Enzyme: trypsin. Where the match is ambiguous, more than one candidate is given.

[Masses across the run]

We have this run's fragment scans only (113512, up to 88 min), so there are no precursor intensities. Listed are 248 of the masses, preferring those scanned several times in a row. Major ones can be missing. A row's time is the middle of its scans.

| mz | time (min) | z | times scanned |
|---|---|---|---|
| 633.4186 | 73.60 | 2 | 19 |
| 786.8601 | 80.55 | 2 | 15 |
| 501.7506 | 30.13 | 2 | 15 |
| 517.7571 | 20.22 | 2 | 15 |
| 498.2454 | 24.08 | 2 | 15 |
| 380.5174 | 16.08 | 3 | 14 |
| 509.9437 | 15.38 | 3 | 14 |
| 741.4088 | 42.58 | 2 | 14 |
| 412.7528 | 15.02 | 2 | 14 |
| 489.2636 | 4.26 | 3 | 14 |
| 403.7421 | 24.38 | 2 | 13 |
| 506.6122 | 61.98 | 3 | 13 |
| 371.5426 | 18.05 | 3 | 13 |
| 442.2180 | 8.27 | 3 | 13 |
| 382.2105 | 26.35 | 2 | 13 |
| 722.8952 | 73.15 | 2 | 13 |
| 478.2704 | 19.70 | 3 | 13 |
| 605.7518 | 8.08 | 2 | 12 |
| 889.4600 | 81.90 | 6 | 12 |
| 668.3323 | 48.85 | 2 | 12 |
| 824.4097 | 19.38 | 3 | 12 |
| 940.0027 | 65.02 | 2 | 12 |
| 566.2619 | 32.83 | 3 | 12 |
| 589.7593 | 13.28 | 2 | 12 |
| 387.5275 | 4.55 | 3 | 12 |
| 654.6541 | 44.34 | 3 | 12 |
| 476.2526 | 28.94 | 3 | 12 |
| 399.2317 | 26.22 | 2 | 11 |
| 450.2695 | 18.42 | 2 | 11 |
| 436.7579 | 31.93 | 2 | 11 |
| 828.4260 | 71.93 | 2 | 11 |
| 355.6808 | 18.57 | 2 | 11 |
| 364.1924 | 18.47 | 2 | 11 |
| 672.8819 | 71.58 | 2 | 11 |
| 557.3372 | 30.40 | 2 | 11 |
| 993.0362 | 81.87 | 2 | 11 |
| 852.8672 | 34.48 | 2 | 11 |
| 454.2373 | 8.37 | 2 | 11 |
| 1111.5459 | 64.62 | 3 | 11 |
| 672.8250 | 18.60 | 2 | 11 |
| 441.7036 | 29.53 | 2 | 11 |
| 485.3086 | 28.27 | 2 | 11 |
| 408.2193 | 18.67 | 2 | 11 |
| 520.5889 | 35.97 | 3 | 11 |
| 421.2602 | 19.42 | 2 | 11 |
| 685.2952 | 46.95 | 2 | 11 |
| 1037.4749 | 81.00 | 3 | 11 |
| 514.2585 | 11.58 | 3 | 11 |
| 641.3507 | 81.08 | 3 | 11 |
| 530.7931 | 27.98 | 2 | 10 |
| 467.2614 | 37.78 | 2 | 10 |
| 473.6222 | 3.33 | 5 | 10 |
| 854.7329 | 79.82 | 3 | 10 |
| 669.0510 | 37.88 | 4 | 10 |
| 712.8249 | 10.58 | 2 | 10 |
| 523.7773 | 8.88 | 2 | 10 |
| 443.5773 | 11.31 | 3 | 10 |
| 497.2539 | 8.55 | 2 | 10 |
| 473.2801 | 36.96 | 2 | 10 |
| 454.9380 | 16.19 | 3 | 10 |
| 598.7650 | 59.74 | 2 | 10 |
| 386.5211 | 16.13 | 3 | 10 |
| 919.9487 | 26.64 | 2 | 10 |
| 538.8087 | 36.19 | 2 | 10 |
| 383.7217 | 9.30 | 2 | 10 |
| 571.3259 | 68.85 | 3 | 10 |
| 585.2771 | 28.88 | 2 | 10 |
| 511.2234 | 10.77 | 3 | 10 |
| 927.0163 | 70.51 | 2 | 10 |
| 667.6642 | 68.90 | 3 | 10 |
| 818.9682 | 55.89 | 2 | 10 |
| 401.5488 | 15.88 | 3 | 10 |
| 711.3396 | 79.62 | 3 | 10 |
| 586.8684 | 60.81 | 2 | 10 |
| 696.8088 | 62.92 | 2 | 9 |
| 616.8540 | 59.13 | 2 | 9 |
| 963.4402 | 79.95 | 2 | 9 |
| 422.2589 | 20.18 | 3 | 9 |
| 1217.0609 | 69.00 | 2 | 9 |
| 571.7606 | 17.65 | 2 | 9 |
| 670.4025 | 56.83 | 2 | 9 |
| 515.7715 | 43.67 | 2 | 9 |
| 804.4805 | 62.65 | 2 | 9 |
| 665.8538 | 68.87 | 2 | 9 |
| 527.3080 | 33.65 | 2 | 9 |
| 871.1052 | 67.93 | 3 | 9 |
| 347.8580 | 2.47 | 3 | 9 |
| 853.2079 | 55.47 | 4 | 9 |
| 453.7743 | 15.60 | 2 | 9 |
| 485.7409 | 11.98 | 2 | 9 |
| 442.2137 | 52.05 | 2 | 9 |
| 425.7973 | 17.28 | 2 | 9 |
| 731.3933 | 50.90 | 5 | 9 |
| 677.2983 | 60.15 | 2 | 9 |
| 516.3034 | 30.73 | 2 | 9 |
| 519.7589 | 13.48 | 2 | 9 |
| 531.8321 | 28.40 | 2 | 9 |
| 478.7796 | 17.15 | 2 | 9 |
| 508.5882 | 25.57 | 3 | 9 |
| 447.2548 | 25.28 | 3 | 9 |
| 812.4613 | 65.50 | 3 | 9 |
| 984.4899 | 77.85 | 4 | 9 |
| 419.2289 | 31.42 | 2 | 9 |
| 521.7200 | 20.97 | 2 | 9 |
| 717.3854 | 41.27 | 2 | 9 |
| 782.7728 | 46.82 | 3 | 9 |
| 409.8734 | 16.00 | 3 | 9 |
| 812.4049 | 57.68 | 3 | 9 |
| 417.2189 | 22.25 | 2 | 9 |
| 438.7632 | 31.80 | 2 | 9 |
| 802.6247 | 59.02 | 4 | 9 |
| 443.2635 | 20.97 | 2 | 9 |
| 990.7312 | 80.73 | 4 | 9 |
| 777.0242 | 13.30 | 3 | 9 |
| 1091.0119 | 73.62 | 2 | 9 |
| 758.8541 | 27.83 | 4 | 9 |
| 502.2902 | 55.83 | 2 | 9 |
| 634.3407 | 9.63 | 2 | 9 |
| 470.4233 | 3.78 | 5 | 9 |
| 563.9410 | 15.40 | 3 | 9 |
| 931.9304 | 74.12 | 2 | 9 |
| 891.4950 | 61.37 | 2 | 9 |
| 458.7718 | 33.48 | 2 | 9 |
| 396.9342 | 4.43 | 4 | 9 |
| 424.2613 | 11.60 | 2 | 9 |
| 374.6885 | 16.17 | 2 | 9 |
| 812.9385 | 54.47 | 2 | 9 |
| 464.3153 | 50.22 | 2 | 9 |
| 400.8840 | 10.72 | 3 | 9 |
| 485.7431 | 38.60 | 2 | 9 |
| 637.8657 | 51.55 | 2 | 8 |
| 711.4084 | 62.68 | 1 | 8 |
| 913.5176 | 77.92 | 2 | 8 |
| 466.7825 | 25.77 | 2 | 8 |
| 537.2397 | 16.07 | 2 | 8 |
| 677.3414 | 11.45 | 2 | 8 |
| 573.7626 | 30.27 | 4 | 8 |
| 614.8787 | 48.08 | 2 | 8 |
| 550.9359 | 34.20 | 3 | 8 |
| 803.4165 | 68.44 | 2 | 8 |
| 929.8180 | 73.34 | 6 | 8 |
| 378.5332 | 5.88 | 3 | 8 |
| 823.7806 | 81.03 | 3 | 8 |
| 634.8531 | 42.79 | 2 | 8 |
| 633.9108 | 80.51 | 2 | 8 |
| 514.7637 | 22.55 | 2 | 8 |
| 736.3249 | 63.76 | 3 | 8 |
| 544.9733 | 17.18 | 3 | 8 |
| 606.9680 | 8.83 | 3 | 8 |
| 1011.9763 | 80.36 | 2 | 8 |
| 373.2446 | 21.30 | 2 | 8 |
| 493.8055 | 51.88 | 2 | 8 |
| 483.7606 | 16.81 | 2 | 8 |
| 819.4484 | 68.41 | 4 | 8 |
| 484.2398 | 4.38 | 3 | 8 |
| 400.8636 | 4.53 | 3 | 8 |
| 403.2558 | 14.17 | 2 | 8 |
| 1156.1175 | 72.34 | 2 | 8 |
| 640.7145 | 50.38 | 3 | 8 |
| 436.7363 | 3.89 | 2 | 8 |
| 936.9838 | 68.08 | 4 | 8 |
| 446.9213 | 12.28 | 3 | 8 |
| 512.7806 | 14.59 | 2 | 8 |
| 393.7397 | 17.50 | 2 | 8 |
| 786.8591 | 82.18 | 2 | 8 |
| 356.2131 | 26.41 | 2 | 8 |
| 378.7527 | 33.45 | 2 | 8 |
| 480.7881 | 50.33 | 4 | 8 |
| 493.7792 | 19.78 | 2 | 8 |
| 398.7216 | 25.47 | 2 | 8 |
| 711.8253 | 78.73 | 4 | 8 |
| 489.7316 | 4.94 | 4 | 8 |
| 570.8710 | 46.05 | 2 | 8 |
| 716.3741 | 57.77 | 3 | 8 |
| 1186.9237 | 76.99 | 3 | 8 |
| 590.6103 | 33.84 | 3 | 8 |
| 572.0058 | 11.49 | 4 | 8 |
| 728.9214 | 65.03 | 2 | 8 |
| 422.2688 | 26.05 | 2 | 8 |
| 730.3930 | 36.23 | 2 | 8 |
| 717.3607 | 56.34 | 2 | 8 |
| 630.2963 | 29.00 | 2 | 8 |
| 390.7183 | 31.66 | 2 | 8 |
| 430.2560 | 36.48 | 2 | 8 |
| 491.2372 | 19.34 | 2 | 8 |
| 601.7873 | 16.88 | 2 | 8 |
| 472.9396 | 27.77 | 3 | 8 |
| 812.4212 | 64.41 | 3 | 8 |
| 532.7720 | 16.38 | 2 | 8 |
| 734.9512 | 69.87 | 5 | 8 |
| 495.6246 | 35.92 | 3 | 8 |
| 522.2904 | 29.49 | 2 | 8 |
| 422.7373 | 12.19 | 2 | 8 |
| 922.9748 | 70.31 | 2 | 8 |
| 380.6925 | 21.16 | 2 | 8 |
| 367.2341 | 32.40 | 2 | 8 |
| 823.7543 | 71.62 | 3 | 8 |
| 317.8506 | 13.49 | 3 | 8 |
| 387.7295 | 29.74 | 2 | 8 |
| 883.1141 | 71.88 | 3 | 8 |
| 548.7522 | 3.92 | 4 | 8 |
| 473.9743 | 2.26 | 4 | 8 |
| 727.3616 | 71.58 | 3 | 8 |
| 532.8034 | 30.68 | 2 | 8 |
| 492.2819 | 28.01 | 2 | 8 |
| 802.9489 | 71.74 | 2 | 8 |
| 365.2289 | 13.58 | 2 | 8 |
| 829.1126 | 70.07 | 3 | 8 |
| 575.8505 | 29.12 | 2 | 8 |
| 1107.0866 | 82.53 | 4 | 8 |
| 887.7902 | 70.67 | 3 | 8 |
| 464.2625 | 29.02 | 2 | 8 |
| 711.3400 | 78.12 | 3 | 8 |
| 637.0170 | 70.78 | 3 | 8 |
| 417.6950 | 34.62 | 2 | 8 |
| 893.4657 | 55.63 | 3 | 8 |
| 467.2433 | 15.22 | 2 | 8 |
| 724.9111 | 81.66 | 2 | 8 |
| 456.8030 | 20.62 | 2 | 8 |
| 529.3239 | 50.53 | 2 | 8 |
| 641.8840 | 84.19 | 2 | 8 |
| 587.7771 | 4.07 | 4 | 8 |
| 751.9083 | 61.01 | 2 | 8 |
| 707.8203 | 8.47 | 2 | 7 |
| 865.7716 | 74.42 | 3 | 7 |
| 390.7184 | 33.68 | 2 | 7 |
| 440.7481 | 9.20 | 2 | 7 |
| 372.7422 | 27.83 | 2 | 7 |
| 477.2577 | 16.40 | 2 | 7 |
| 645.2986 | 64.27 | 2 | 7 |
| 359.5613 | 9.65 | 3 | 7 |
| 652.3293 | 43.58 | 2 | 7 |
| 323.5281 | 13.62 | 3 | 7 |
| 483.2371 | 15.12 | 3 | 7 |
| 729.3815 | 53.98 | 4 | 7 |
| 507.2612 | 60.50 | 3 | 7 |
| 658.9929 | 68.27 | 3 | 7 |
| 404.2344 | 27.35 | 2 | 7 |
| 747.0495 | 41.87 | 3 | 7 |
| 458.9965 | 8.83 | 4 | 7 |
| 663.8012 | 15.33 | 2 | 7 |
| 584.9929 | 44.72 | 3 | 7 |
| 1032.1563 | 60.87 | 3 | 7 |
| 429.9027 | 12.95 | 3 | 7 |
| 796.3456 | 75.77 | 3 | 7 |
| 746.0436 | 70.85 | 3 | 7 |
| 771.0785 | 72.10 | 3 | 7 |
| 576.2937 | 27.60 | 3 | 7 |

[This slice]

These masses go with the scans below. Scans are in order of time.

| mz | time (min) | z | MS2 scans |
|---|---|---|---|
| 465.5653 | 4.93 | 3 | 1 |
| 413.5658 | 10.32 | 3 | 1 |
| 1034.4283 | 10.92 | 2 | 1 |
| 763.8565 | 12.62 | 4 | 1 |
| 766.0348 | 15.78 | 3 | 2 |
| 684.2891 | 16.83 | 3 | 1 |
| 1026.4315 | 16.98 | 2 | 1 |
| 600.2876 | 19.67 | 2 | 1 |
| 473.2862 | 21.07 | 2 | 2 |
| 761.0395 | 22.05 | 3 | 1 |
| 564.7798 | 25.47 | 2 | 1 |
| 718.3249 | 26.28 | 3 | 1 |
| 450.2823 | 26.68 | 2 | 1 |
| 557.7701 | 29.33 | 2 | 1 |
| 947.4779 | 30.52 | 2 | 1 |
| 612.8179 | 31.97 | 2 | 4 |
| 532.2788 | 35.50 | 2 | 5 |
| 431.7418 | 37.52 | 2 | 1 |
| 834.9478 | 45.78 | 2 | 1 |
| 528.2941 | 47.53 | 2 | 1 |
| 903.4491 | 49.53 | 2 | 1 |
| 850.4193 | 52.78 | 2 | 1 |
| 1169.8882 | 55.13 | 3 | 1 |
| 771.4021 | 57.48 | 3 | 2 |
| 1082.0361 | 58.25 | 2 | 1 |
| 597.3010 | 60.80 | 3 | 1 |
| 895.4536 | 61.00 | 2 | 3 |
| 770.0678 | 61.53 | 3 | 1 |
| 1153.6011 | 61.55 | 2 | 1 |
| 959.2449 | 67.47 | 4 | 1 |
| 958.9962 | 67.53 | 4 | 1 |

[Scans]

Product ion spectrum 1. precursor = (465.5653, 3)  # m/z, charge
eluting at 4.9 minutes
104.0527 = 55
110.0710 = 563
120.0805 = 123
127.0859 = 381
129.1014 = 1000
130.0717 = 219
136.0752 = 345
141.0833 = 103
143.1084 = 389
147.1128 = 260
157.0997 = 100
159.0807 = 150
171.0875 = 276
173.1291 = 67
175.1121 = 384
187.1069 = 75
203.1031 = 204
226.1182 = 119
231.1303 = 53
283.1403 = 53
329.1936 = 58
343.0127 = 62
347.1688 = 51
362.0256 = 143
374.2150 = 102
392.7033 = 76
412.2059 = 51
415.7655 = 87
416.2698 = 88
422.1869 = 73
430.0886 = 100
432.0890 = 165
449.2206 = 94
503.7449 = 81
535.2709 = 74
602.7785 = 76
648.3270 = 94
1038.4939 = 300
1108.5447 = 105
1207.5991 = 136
Peaks accounted for: none
Suggested sequence: none found

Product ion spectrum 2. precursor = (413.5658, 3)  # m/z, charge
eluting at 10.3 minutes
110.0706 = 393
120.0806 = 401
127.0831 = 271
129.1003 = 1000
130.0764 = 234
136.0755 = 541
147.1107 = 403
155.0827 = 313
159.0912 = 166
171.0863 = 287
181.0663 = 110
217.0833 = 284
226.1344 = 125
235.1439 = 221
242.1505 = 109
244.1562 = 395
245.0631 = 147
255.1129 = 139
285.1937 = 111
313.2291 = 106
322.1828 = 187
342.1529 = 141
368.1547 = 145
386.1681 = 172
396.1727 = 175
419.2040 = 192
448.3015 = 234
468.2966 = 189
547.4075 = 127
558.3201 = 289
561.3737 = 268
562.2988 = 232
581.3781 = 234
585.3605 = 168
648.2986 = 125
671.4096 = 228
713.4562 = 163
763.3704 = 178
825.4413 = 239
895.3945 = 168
Peaks accounted for: none
Suggested sequence: no peptide assigned

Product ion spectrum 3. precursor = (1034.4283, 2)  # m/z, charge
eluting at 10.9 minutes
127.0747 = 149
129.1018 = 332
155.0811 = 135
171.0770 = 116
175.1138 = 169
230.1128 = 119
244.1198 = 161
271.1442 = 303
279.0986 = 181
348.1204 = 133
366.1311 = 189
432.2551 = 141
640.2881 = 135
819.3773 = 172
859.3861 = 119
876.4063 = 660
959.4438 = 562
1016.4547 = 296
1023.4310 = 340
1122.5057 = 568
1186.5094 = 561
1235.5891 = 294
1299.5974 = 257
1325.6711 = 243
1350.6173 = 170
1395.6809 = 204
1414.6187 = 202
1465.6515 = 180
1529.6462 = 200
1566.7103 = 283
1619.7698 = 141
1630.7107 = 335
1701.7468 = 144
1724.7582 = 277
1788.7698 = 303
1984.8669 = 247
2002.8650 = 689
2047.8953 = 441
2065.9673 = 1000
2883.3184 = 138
Peaks accounted for: y(3) +KER 432.2551; y(6) +EEE 819.3773; y(7) +G 876.4063; y(8) +M(ox) 1023.4310; y(9) +Y 1186.5094; y(10) +L 1299.5974; y(11) +D 1414.6187; y(12) +D 1529.6462; y(13) +T 1630.7107; y(14) +A 1701.7468; y(15) +S 1788.7698; b(2) +YD 279.0986; b(3) +S 366.1311; y(7)-NH3 859.3861; y(8)-CH4SO 959.4438; y(9)-CH4SO 1122.5057; y(10)-CH4SO 1235.5891; y(11)-CH4SO 1350.6173; y(12)-CH4SO 1465.6515; y(15)-CH4SO 1724.7582; b(3)-H2O 348.1204
Suggested sequence: YDSATDDLYM(ox)GEEEKER selected as M+1
Reliability: confident

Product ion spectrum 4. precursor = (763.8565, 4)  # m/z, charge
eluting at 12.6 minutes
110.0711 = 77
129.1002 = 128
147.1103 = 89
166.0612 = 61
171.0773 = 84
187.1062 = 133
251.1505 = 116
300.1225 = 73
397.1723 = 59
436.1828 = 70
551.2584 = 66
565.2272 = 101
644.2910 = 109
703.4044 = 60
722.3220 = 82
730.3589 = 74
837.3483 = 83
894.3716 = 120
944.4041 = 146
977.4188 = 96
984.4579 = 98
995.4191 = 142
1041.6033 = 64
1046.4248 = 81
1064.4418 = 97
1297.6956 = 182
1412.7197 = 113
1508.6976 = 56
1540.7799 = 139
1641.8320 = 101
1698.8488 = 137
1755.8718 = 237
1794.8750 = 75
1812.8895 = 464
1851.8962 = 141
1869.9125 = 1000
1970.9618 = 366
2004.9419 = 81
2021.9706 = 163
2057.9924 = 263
Peaks accounted for: y(7) 703.4044; y(11) 1297.6956; y(12) +D 1412.7197; y(13) +Q 1540.7799; y(14) +T 1641.8320; y(15) +G 1698.8488; y(16) +G 1755.8718; y(17) +G 1812.8895; y(18) +G 1869.9125; y(19) +T 1970.9618; y(20) +S 2057.9924; b(2) +IH 251.1505; b(5) +DGQ 551.2584; b(7) +GN 722.3220; b(8) +D 837.3483; b(9) +G 894.3716; b(10) +T 995.4191; y(17)-H2O 1794.8750; y(18)-H2O 1851.8962; b(11)-H2O 1064.4418; imm. H 110.0711
Suggested sequence: IHDGQGNDGTSTGGGGTQDYFQRPTSGTLK
Reliability: confident

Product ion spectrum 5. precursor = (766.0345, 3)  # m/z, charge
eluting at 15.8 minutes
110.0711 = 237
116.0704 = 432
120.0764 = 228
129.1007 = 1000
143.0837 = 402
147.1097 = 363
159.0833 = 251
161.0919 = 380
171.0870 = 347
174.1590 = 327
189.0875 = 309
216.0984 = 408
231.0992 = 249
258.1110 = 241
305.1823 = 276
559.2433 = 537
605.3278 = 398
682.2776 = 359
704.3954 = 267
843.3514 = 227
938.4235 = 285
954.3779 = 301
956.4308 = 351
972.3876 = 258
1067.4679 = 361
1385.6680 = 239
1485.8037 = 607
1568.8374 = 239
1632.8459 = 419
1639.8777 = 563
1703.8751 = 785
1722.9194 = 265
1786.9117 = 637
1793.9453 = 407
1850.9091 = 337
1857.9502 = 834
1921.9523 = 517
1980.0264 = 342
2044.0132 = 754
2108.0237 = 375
Peaks accounted for: y(3) +SAK 305.1823; y(7) 605.3278; y(8) +V 704.3954; y(16) 1485.8037; y(17) +M(ox) 1632.8459; y(18) +A 1703.8751; y(19) +M(ox) 1850.9091; y(20) +A 1921.9523; y(22) +GE 2108.0237; b(2) +ST 189.0875; y(17)-CH4SO 1568.8374; y(18)-CH4SO 1639.8777; y(19)-CH4SO 1786.9117; y(20)-CH4SO 1857.9502; y(22)-CH4SO 2044.0132; a(2) 161.0919; internal-GEA 258.1110
Suggested sequence: STGEAM(ox)AM(ox)GERPSAALVSAAASAK
Reliability: probable

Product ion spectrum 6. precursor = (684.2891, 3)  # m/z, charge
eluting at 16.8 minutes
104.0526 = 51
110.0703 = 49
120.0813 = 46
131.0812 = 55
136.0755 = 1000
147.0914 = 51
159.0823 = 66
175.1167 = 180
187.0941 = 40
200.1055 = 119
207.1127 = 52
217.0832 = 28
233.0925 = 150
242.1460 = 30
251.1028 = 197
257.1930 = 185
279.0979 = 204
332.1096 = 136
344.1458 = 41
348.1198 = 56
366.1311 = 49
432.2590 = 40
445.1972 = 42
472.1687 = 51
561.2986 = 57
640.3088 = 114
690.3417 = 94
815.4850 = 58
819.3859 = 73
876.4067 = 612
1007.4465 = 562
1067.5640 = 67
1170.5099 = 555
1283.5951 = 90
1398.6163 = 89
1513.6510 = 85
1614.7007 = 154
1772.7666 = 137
Peaks accounted for: y(1) +R 175.1167; y(3) +KE 432.2590; y(4) +E 561.2986; y(5) +E 690.3417; y(6) +E 819.3859; y(7) +G 876.4067; y(8) +M 1007.4465; y(9) +Y 1170.5099; y(10) +L 1283.5951; y(11) +D 1398.6163; y(12) +D 1513.6510; y(13) +T 1614.7007; y(15) +SA 1772.7666; b(2) +YD 279.0979; b(3) +S 366.1311; b(3)-H2O 348.1198; a(2) 251.1028; internal-TD 217.0832; internal-TDD 332.1096; internal-DDL 344.1458; imm. M 104.0526; imm. Y 136.0755
Suggested sequence: YDSATDDLYMGEEEKER
Reliability: confident

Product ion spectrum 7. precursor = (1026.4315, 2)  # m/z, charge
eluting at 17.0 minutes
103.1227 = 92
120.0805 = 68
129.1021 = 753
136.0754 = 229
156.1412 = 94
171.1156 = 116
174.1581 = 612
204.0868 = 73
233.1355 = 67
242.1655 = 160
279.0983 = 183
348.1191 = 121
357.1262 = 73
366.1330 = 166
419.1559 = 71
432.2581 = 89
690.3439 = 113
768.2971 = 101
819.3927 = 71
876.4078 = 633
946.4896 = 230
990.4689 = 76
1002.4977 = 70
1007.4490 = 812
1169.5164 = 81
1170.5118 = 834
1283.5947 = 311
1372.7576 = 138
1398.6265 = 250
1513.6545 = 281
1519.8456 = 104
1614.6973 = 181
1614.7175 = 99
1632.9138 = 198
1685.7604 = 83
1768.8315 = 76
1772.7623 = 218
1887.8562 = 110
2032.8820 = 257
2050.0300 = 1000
Peaks accounted for: y(3) +KER 432.2581; y(5) +EE 690.3439; y(6) +E 819.3927; y(7) +G 876.4078; y(8) +M 1007.4490; y(9) +Y 1170.5118; y(10) +L 1283.5947; y(11) +D 1398.6265; y(12) +D 1513.6545; y(13) +T 1614.6973; y(15) +SA 1772.7623; b(2) +YD 279.0983; b(3) +S 366.1330; b(3)-H2O 348.1191; b(4)-H2O 419.1559; imm. Y 136.0754
Suggested sequence: YDSATDDLYMGEEEKER selected as M+1
Reliability: confident

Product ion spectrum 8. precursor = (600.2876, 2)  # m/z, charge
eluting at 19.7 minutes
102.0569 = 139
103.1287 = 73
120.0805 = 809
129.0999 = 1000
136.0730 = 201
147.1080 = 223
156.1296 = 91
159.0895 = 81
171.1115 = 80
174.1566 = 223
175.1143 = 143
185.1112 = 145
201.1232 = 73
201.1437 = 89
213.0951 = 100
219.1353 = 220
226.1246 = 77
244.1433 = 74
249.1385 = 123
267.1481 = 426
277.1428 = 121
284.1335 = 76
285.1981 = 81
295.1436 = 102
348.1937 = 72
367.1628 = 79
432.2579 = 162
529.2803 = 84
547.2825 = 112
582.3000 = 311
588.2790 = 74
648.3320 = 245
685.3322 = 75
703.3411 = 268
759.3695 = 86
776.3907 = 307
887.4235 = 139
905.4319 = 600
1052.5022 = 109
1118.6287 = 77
Peaks accounted for: y(4) 432.2579; y(5) +D 547.2825; y(6) +T 648.3320; y(7) +Q 776.3907; y(8) +E 905.4319; y(9) +F 1052.5022; b(2) +FF 295.1436; y(5)-H2O 529.2803; y(7)-NH3 759.3695; y(8)-H2O 887.4235; a(2) 267.1481; internal-GL 171.1115; imm. F 120.0805
Suggested sequence: FFEQTDSGLR
Reliability: confident

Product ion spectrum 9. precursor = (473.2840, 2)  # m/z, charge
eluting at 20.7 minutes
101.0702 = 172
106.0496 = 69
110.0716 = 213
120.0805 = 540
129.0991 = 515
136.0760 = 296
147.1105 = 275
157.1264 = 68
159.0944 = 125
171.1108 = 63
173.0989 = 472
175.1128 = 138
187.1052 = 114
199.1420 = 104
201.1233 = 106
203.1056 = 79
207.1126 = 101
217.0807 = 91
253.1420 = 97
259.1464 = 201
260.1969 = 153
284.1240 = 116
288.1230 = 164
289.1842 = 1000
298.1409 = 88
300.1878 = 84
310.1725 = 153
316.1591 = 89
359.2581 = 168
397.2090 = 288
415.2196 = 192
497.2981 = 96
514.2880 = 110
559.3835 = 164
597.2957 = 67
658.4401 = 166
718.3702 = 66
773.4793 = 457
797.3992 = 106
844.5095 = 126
Peaks accounted for: y(1) +K 147.1105; y(2) +L 260.1969; y(3) +V 359.2581; y(5) +TV 559.3835; y(6) +V 658.4401; y(7) +D 773.4793; y(8) +A 844.5095; b(3) +TAD 288.1230; internal-DVTV 415.2196
Suggested sequence: TADVTVVLK
Reliability: confident

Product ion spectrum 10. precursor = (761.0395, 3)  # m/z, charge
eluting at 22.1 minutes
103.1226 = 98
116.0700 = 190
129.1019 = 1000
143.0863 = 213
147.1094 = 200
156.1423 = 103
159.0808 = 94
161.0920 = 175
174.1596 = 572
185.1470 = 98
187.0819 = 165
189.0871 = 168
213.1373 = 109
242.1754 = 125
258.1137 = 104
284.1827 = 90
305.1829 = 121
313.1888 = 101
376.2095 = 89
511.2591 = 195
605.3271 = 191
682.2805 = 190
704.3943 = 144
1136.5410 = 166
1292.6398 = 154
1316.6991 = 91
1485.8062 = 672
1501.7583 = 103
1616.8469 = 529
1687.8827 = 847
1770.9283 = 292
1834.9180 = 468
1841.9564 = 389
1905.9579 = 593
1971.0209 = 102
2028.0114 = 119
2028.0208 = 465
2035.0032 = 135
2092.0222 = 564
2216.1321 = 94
Peaks accounted for: y(3) +SAK 305.1829; y(7) 605.3271; y(8) +V 704.3943; y(16) 1485.8062; y(17) +M 1616.8469; y(18) +A 1687.8827; y(19) +M(ox) 1834.9180; y(20) +A 1905.9579; y(21) +E 2035.0032; y(22) +G 2092.0222; b(2) +ST 189.0871; y(1)-H2O 129.1019; y(19)-CH4SO 1770.9283; y(20)-CH4SO 1841.9564; y(22)-CH4SO 2028.0208; a(2) 161.0920
Suggested sequence: STGEAM(ox)AMGERPSAALVSAAASAK selected as M+1
Reliability: probable

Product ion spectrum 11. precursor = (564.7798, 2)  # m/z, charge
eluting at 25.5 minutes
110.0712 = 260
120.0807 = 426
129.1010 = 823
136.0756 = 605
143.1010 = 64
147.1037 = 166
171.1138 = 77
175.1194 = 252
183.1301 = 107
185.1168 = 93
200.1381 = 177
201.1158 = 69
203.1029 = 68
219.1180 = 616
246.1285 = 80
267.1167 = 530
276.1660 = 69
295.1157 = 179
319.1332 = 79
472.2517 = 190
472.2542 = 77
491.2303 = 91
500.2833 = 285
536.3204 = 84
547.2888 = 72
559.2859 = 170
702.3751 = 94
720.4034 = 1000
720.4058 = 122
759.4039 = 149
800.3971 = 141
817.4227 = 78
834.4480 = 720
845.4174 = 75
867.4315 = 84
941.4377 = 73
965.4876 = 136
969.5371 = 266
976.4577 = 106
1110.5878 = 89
Peaks accounted for: y(1) +R 175.1194; y(2) +T 276.1660; y(4) +FI 536.3204; y(6) +PS 720.4034; y(7) +N 834.4480; y(8) +M 965.4876; y(7)-NH3 817.4227; a(2) 267.1167; imm. F 120.0807; imm. Y 136.0756
Suggested sequence: YMNPSFITR
Reliability: confident

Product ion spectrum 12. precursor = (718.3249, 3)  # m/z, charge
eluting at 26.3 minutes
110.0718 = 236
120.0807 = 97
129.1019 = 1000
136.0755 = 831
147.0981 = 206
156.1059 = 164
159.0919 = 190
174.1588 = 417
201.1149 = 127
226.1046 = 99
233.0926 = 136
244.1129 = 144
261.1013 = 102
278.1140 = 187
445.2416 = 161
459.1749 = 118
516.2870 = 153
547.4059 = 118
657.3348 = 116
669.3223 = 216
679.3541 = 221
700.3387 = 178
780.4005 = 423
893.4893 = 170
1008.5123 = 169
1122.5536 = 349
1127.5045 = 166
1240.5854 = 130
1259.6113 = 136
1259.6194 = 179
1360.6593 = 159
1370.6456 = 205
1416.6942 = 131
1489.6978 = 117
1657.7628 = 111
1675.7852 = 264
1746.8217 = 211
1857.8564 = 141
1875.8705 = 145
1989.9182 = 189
Peaks accounted for: y(4) 516.2870; y(5) +Y 679.3541; y(6) +T 780.4005; y(7) +I 893.4893; y(8) +D 1008.5123; y(9) +N 1122.5536; y(10) +H 1259.6113; y(11) +T 1360.6593; y(12) +E 1489.6978; y(13) +W 1675.7852; y(14) +A 1746.8217; y(15) +E 1875.8705; y(16) +N 1989.9182; b(2) +YN 278.1140; y(13)-H2O 1657.7628; y(15)-H2O 1857.8564; imm. H 110.0718; imm. Y 136.0755; imm. W 159.0919
Suggested sequence: YNEAWETHNDITYLNNR
Reliability: confident

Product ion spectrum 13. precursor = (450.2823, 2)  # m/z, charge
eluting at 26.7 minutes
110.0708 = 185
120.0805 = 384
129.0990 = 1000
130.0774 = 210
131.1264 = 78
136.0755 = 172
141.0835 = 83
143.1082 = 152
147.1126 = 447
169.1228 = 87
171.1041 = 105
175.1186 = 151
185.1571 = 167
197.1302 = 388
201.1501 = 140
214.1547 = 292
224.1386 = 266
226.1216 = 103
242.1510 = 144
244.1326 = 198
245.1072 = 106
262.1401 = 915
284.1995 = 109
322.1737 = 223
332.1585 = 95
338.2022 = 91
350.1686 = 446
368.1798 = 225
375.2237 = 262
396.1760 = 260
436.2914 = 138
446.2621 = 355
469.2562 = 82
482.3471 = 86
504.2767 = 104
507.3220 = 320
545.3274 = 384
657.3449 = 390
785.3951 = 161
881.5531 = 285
Peaks accounted for: y(1) +K 147.1126; y(2) +N(deam) 262.1401; y(3) +I 375.2237; y(4) +A 446.2621; y(5) +V 545.3274; b(2) +QL 242.1510; b(2)-H2O 224.1386; b(4)-H2O 436.2914; b(5)-H2O 507.3220; a(2) 214.1547; internal-IVA 284.1995
Suggested sequence: QLIVAIN(deam)K
Reliability: confident

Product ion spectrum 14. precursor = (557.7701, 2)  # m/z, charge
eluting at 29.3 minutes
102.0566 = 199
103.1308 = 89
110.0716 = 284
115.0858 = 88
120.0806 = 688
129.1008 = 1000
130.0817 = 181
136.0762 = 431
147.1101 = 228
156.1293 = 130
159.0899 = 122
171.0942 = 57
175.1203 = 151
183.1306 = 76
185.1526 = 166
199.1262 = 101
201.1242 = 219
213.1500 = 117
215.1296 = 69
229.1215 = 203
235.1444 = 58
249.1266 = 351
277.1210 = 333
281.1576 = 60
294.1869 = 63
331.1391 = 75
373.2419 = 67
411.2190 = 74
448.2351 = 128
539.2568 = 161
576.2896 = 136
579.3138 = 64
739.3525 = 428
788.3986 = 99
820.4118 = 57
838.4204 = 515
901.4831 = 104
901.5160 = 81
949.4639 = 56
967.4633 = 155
Peaks accounted for: y(1) +R 175.1203; y(3) +SW 448.2351; y(4) +Q 576.2896; y(5) +Y 739.3525; y(6) +V 838.4204; y(7) +E 967.4633; b(2) +FE 277.1210; b(4) +VY 539.2568; y(6)-H2O 820.4118; y(7)-H2O 949.4639; a(2) 249.1266; internal-EV-CO 201.1242; internal-EV 229.1215; imm. E 102.0566; imm. F 120.0806; imm. Y 136.0762; imm. W 159.0899
Suggested sequence: FEVYQSWR
Reliability: confident

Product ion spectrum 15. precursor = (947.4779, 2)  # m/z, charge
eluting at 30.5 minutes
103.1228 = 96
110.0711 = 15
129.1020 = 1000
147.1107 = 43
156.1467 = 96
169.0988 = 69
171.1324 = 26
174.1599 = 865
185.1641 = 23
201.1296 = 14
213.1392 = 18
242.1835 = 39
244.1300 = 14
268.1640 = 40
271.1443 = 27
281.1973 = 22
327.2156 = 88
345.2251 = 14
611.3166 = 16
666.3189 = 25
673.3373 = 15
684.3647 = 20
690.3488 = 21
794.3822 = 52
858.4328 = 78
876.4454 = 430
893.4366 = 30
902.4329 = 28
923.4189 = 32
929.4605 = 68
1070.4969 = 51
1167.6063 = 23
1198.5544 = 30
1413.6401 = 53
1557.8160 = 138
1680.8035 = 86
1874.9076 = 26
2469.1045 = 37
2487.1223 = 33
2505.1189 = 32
Peaks accounted for: y(1) +K 147.1107; y(6) 666.3189; y(8) +GA 794.3822; y(9) +E 923.4189; y(10) +F 1070.4969; y(11) +Q 1198.5544; y(13) +SQ 1413.6401; y(16) +PAV 1680.8035; y(1)-H2O 129.1020; a(2) 185.1641
Suggested sequence: IVPAVSQQFEGAGNSNFK selected as M+1
Reliability: probable

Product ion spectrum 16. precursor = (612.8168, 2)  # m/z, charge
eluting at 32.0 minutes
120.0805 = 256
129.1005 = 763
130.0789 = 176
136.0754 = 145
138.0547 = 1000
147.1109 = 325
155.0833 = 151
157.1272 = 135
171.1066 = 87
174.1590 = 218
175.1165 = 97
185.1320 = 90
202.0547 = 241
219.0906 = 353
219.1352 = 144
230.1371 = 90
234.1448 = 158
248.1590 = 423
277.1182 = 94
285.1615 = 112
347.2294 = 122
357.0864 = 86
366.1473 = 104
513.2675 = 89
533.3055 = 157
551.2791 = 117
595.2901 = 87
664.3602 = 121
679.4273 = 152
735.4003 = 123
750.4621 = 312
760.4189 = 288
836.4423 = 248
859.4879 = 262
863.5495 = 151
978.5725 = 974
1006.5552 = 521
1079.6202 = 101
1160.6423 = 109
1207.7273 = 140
Peaks accounted for: y(1) +K 147.1109; y(2) +S 234.1448; y(3) +L 347.2294; y(7) 760.4189; y(8) +V 859.4879; y(9) +F 1006.5552; b(3) +AM(ox)F 366.1473; y(1)-H2O 129.1005; imm. F 120.0805
Suggested sequence: AM(ox)FVDNALLSK
Reliability: confident

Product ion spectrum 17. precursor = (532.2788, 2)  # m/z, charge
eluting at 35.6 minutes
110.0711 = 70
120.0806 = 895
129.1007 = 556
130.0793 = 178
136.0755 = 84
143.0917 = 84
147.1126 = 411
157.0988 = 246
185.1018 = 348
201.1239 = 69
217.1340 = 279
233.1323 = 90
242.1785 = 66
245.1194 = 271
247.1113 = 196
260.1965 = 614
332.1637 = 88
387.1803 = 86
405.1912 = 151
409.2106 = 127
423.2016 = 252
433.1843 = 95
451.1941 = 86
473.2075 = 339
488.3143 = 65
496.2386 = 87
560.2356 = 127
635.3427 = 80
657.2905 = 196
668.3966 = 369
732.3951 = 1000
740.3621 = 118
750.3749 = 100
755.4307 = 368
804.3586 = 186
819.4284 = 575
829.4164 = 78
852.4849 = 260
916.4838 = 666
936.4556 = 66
Peaks accounted for: y(1) +K 147.1126; y(2) +I 260.1965; y(5) +M(ox)LD 635.3427; y(6) +P 732.3951; y(7) +S 819.4284; y(8) +P 916.4838; b(3) +FPS 332.1637; b(7) 804.3586; y(1)-H2O 129.1007; y(6)-CH4SO 668.3966; y(7)-CH4SO 755.4307; y(8)-CH4SO 852.4849; b(7)-CH4SO 740.3621; a(2) 217.1340; internal-PM(ox)LD 473.2075; internal-PSPM(ox)LD 657.2905; imm. F 120.0806
Suggested sequence: FPSPM(ox)LDIK
Reliability: confident

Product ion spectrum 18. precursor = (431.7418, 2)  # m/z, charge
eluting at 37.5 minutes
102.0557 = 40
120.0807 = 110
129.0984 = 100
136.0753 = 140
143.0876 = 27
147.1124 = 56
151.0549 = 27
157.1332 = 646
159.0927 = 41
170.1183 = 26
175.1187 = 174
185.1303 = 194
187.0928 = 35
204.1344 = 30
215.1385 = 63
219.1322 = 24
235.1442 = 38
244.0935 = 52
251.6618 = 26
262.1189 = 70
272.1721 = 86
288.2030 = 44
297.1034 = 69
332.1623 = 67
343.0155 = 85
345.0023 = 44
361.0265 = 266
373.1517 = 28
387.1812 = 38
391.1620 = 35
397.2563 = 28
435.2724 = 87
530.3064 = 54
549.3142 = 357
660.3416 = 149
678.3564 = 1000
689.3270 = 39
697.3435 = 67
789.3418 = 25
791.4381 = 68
Peaks accounted for: y(1) +R 175.1187; y(2) +L 288.2030; y(3) +F 435.2724; y(4) +N 549.3142; y(5) +E 678.3564; y(6) +L 791.4381; b(2) +AL 185.1303; y(5)-H2O 660.3416; a(2) 157.1332; internal-EN 244.0935; internal-NF 262.1189; internal-ENF-H2O 373.1517; internal-ENF 391.1620; imm. E 102.0557; imm. F 120.0807
Suggested sequence: ALENFLR
Reliability: confident

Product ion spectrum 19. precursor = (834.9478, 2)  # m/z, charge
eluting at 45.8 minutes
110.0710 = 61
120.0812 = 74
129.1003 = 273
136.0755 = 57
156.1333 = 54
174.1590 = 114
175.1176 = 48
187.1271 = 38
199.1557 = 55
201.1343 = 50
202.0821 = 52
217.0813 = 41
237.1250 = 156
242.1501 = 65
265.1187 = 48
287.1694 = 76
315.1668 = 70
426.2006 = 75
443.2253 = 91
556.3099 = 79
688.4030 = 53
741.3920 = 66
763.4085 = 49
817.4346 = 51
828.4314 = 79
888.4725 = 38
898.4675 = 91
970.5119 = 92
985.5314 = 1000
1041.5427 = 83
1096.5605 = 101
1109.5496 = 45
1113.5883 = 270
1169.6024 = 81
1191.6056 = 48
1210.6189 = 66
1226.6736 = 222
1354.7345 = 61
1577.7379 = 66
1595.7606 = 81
Peaks accounted for: y(1) +R 175.1176; y(6) 688.4030; y(7) +E 817.4346; y(8) +A 888.4725; y(9) +P 985.5314; y(10) +Q 1113.5883; y(11) +L 1226.6736; y(12) +Q 1354.7345; b(3) +SGG 202.0821; b(4) +L 315.1668; b(5) +Q 443.2253; b(6) +L 556.3099; y(10)-NH3 1096.5605; b(5)-NH3 426.2006; b(8)-H2O 763.4085; a(4) 287.1694; internal-SE 217.0813; internal-LQ 242.1501
Suggested sequence: SGGLQLQPAEISEIAR
Reliability: confident

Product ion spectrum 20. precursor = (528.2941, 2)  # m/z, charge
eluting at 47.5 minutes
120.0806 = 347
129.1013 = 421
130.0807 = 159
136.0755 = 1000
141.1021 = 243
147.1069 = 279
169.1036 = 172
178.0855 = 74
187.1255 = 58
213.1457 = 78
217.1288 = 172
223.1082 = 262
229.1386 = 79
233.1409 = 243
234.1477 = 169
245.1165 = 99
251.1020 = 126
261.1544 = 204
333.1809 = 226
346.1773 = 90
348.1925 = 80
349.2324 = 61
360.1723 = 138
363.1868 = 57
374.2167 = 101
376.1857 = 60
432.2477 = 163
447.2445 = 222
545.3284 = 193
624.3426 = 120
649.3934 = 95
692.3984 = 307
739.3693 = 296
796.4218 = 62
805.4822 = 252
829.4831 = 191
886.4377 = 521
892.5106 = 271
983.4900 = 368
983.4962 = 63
Peaks accounted for: y(3) +ADK 333.1809; y(4) +V 432.2477; y(5) +L 545.3284; y(6) +F 692.3984; y(7) +L 805.4822; y(8) +S 892.5106; b(2) +YS 251.1020; b(5) +LFL 624.3426; y(1)-H2O 129.1013; y(2)-NH3 245.1165; b(3)-H2O 346.1773; a(2) 223.1082; internal-SLF 348.1925; imm. F 120.0806; imm. Y 136.0755
Suggested sequence: YSLFLVADK
Reliability: confident

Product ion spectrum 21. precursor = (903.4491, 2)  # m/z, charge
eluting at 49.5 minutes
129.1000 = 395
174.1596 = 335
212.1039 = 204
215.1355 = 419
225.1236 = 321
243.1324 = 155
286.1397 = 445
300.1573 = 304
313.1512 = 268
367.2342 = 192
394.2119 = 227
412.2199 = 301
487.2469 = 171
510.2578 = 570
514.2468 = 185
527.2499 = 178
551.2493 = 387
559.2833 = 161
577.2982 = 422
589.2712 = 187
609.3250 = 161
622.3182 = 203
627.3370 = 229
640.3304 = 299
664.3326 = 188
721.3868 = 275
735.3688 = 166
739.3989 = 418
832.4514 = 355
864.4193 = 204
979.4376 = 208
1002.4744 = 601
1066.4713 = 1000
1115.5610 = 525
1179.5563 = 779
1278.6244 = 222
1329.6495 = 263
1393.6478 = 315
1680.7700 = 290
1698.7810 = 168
Peaks accounted for: y(4) 551.2493; y(5) +I 664.3326; y(6) +A 735.3688; y(7) +E 864.4193; y(8) +D 979.4376; y(9) +S 1066.4713; y(10) +I 1179.5563; y(11) +V 1278.6244; y(12) +D 1393.6478; b(2) +EL 243.1324; b(3) +G 300.1573; b(6) +LDV 627.3370; y(9)-CH4SO 1002.4744; y(10)-CH4SO 1115.5610; y(12)-CH4SO 1329.6495; b(2)-H2O 225.1236; b(5)-H2O 510.2578; b(6)-H2O 609.3250; a(2) 215.1355; internal-GLD 286.1397
Suggested sequence: ELGLDVISDEAIEQM(ox)K
Reliability: confident

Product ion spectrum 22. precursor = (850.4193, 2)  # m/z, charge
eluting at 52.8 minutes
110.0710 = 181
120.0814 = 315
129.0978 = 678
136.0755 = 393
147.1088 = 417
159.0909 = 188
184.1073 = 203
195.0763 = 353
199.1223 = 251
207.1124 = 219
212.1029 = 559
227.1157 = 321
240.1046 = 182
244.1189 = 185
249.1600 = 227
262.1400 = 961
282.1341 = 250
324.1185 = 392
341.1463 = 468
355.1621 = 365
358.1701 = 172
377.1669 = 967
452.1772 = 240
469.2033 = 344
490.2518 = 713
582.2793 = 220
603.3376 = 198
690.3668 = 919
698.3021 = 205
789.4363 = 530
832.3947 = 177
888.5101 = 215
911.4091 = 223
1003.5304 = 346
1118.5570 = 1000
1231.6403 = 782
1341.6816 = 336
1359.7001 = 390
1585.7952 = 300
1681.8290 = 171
Peaks accounted for: y(2) +DK 262.1400; y(3) +N(deam) 377.1669; y(4) +L 490.2518; y(5) +I 603.3376; y(6) +S 690.3668; y(7) +V 789.4363; y(8) +V 888.5101; y(9) +D 1003.5304; y(10) +D 1118.5570; y(11) +L 1231.6403; y(12) +Q 1359.7001; y(14) +PE 1585.7952; b(2) +NP 212.1029; b(3) +E 341.1463; b(4) +Q 469.2033; b(8) 911.4091; y(12)-H2O 1341.6816; b(2)-NH3 195.0763; b(3)-NH3 324.1185; b(4)-NH3 452.1772; a(2) 184.1073; internal-PEQ 355.1621; internal-PEQLDD 698.3021
Suggested sequence: NPEQLDDVVSILN(deam)DK
Reliability: confident

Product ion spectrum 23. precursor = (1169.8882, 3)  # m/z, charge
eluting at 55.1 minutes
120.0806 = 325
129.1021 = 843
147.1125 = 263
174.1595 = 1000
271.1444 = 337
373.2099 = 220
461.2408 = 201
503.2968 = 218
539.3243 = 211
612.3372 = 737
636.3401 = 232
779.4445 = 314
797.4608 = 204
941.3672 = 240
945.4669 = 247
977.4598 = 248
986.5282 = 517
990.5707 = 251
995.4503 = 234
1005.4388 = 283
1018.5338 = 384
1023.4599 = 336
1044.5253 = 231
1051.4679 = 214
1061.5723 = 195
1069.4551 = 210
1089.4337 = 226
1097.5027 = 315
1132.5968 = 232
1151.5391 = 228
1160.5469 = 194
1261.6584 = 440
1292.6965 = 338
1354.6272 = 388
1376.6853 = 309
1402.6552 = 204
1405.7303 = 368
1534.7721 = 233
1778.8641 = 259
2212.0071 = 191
Peaks accounted for: y(1) +K 147.1125; y(9) 1018.5338; y(12) +GSV 1261.6584; y(13) +D 1376.6853; b(9) 945.4669; b(10) +V 1044.5253; b(14) 1402.6552; y(1)-H2O 129.1021; imm. F 120.0806
Suggested sequence: FPGNESLTVVEGGDFSYTDLDGSVSSHQGLYVK selected as M+3
Reliability: possible

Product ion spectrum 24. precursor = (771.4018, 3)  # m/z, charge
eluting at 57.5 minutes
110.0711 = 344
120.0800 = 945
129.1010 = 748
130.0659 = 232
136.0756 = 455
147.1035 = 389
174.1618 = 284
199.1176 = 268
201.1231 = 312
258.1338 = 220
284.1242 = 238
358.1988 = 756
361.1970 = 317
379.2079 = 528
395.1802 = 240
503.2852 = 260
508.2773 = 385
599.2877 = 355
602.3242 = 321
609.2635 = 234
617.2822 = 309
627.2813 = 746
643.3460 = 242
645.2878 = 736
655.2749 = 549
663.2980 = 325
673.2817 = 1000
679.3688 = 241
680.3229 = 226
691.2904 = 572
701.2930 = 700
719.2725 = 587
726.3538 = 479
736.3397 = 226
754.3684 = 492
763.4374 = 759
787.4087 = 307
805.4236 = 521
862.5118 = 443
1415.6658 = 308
Peaks accounted for: y(4) 503.2852; y(6) +FL 763.4374; y(7) +V 862.5118; b(3) +HQI 379.2079; b(7) 805.4236; b(3)-H2O 361.1970; b(7)-H2O 787.4087; internal-PAD 284.1242; imm. H 110.0711; imm. F 120.0800
Suggested sequence: HQIPLESPADTNFVFLDLQK
Reliability: probable

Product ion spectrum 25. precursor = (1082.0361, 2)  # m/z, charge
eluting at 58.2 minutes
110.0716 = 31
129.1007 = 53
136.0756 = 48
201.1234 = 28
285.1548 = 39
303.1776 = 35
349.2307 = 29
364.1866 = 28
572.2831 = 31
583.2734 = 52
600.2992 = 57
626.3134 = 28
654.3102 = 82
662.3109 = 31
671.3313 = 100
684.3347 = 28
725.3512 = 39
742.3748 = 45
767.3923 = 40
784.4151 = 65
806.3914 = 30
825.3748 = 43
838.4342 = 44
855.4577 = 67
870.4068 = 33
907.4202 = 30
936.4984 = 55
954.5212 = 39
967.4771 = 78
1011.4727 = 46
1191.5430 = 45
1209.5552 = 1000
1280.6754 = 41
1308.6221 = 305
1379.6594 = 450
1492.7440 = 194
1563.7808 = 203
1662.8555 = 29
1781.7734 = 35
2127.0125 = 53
Peaks accounted for: y(2) +QR 303.1776; y(5) +TEE 662.3109; y(6) +Y 825.3748; y(9) +PTW 1209.5552; y(10) +V 1308.6221; y(11) +A 1379.6594; y(12) +I 1492.7440; y(13) +A 1563.7808; y(14) +V 1662.8555; b(3) +GNI 285.1548; b(6) +TDV 600.2992; b(7) +A 671.3313; b(8) +I 784.4151; b(9) +A 855.4577; b(10) +V 954.5212; y(9)-H2O 1191.5430; b(6)-NH3 583.2734; b(7)-NH3 654.3102; b(8)-NH3 767.3923; b(9)-NH3 838.4342; imm. Y 136.0756
Suggested sequence: GNITDVAIAVPTWYTEEQR
Reliability: confident

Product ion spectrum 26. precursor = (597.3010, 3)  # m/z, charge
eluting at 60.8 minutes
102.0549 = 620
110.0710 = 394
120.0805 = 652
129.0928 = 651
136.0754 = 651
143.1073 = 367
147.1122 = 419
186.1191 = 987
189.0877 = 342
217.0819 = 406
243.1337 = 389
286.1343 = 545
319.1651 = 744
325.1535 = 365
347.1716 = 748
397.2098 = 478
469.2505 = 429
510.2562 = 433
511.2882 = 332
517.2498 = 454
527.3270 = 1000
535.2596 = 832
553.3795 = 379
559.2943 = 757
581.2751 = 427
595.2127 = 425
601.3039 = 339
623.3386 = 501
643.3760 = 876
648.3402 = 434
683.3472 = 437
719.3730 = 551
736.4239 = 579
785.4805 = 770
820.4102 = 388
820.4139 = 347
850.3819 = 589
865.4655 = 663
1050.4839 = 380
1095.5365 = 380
Against scan 21, the neutral mass is about 16.00 Da lighter. The peaks in common include scan 21's b(2). Shifted by that mass: that scan's y(4) to 535.2596, y(5) to 648.3402, y(6) to 719.3730, y(9) to 1050.4839.
Peaks accounted for: y(1) +K 147.1122; y(4) +EQM 535.2596; y(5) +I 648.3402; y(6) +A 719.3730; y(9) +SDE 1050.4839; b(2) +EL 243.1337; y(4)-H2O 517.2498; b(5)-H2O 510.2562; a(1) 102.0549
Suggested sequence: ELGLDVISDEAIEQMK
Reliability: probable

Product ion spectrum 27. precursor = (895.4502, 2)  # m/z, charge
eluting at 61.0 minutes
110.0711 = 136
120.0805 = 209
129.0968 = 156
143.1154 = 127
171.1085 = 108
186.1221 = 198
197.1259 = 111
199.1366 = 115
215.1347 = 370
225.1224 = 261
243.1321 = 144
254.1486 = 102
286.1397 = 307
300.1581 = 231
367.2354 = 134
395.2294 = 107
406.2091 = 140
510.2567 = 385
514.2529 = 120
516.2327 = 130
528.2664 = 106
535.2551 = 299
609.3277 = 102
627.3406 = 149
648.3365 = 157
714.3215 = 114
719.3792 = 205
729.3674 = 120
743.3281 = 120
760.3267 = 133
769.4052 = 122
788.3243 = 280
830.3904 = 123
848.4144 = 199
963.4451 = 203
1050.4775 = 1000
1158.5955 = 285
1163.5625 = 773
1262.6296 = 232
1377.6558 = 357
Same neutral mass as scan 26, at another charge and at about the same time. Shared peaks include scan 26's b(2), y(4), y(5), y(6) and y(9).
Peaks accounted for: y(3) +QMK 406.2091; y(4) +E 535.2551; y(5) +I 648.3365; y(6) +A 719.3792; y(7) +E 848.4144; y(8) +D 963.4451; y(9) +S 1050.4775; y(10) +I 1163.5625; y(11) +V 1262.6296; y(12) +D 1377.6558; b(2) +EL 243.1321; b(3) +G 300.1581; b(5) +LD 528.2664; b(6) +V 627.3406; b(2)-H2O 225.1224; b(4)-H2O 395.2294; b(5)-H2O 510.2567; b(6)-H2O 609.3277; internal-GLD 286.1397
Suggested sequence: ELGLDVISDEAIEQMK
Reliability: confident

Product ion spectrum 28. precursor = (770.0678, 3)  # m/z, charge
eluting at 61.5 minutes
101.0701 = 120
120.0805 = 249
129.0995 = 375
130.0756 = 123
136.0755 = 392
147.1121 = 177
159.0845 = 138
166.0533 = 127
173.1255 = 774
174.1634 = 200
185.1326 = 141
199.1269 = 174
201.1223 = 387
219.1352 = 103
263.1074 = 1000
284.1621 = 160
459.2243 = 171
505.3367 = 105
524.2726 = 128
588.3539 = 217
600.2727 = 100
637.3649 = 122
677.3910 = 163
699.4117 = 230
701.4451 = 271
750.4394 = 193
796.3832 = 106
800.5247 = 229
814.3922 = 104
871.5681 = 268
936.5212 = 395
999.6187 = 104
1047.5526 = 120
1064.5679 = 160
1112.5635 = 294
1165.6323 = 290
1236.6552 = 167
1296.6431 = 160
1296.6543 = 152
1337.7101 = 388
Peaks accounted for: y(1) +K 147.1121; y(6) 701.4451; y(7) +V 800.5247; y(8) +A 871.5681; y(9) +Q 999.6187; b(6) 600.2727; b(8) +TI 814.3922; b(8)-H2O 796.3832; imm. Q 101.0701; imm. Y 136.0755
Suggested sequence: SDNSPVTIGDYSAQAVIINTIK selected as M+2
Reliability: probable

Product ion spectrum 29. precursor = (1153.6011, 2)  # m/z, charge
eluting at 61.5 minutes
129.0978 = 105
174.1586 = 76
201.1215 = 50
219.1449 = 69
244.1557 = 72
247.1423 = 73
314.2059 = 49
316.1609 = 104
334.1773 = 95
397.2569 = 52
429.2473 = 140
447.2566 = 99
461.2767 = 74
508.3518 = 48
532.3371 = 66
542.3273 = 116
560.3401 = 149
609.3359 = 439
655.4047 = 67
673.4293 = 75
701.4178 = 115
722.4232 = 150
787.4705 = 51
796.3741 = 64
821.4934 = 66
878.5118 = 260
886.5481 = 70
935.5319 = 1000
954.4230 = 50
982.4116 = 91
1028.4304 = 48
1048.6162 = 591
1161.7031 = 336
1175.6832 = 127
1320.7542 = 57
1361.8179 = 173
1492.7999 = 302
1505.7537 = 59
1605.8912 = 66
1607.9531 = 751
Peaks accounted for: y(12) 1320.7542; y(14) +GD 1492.7999; y(15) +I 1605.8912; b(8)-H2O 796.3741
Suggested sequence: SDNSPVTIGDYSAQAVIINTIK
Reliability: possible

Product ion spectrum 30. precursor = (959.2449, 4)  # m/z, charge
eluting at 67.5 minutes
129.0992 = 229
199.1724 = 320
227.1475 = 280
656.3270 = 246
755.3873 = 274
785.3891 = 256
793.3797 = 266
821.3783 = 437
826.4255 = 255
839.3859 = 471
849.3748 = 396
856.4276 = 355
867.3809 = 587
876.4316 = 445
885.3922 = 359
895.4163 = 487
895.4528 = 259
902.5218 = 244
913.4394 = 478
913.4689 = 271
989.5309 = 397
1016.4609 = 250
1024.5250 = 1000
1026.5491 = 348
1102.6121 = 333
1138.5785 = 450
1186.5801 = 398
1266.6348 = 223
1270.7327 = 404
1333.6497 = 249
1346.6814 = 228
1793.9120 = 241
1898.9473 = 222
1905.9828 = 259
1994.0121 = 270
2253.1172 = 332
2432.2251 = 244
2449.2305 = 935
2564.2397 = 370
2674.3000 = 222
Peaks accounted for: y(6) 785.3891; y(7) +A 856.4276; y(9) +PA 1024.5250; y(10) +N 1138.5785; y(11) +Q 1266.6348; y(16) 1793.9120; y(18) +SI 1994.0121; y(20) +MQ 2253.1172; y(22) +PV 2449.2305; y(23) +D 2564.2397; y(24)++ +Q 1346.6814; b(6) 656.3270; b(7) +V 755.3873; b(8) +A 826.4255; b(9) +S 913.4689; b(10) +I 1026.5491; y(22)-NH3 2432.2251; y(24)-H2O 2674.3000; b(9)-H2O 895.4528
Suggested sequence: VSKDPEVASILQDPVMQSILSQAQQNPAALQEHMK selected as M+3
Reliability: probable

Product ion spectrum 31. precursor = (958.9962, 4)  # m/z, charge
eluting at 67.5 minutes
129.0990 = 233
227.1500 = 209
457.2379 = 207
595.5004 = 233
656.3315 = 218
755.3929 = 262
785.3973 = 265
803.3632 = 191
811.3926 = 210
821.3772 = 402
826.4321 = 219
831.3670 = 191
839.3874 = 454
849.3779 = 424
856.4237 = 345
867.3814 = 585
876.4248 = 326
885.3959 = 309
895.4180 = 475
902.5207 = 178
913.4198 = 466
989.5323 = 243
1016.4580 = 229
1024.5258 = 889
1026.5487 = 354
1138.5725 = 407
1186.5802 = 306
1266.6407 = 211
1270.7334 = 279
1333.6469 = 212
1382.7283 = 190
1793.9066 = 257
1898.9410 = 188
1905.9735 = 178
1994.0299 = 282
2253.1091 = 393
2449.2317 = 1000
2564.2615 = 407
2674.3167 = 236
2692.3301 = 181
Peaks accounted for: y(6) 785.3973; y(7) +A 856.4237; y(9) +PA 1024.5258; y(10) +N 1138.5725; y(11) +Q 1266.6407; y(16) 1793.9066; y(18) +SI 1994.0299; y(20) +MQ 2253.1091; y(22) +PV 2449.2317; y(23) +D 2564.2615; y(24) +Q 2692.3301; b(6) 656.3315; b(7) +V 755.3929; b(8) +A 826.4321; b(9)++ +S 457.2379; b(10) +I 1026.5487; b(13) +LQD 1382.7283; y(24)-H2O 2674.3167
Suggested sequence: VSKDPEVASILQDPVMQSILSQAQQNPAALQEHMK selected as M+2
Reliability: probable

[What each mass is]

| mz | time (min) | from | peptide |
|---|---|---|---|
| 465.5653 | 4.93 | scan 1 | unlabelled |
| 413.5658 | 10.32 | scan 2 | unlabelled |
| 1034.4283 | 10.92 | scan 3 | YDSATDDLYM(ox)GEEEKER selected as M+1 |
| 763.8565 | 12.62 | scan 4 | IHDGQGNDGTSTGGGGTQDYFQRPTSGTLK |
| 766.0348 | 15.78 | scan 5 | STGEAM(ox)AM(ox)GERPSAALVSAAASAK |
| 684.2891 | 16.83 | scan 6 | YDSATDDLYMGEEEKER |
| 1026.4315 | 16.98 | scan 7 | YDSATDDLYMGEEEKER selected as M+1 |
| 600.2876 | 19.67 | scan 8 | FFEQTDSGLR |
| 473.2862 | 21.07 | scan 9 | TADVTVVLK |
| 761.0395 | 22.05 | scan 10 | STGEAM(ox)AMGERPSAALVSAAASAK selected as M+1 |
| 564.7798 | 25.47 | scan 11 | YMNPSFITR |
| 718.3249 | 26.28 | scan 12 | YNEAWETHNDITYLNNR |
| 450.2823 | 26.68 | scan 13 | QLIVAIN(deam)K |
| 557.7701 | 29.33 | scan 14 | FEVYQSWR |
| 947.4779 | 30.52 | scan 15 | IVPAVSQQFEGAGNSNFK selected as M+1 |
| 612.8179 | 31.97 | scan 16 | AM(ox)FVDNALLSK |
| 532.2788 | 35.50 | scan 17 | FPSPM(ox)LDIK |
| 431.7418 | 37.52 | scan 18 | ALENFLR |
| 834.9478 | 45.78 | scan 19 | SGGLQLQPAEISEIAR |
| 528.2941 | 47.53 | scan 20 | YSLFLVADK |
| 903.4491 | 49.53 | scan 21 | ELGLDVISDEAIEQM(ox)K |
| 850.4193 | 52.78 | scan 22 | NPEQLDDVVSILN(deam)DK |
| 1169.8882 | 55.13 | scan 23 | FPGNESLTVVEGGDFSYTDLDGSVSSHQGLYVK selected as M+3 (uncertain) |
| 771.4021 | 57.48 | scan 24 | HQIPLESPADTNFVFLDLQK |
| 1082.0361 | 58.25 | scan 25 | GNITDVAIAVPTWYTEEQR |
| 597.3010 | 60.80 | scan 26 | ELGLDVISDEAIEQMK |
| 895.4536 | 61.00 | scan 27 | ELGLDVISDEAIEQMK |
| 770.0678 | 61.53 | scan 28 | SDNSPVTIGDYSAQAVIINTIK selected as M+2 |
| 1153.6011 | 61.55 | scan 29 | SDNSPVTIGDYSAQAVIINTIK (uncertain) |
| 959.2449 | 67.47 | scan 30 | VSKDPEVASILQDPVMQSILSQAQQNPAALQEHMK selected as M+3 |
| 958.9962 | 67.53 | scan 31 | VSKDPEVASILQDPVMQSILSQAQQNPAALQEHMK selected as M+2 |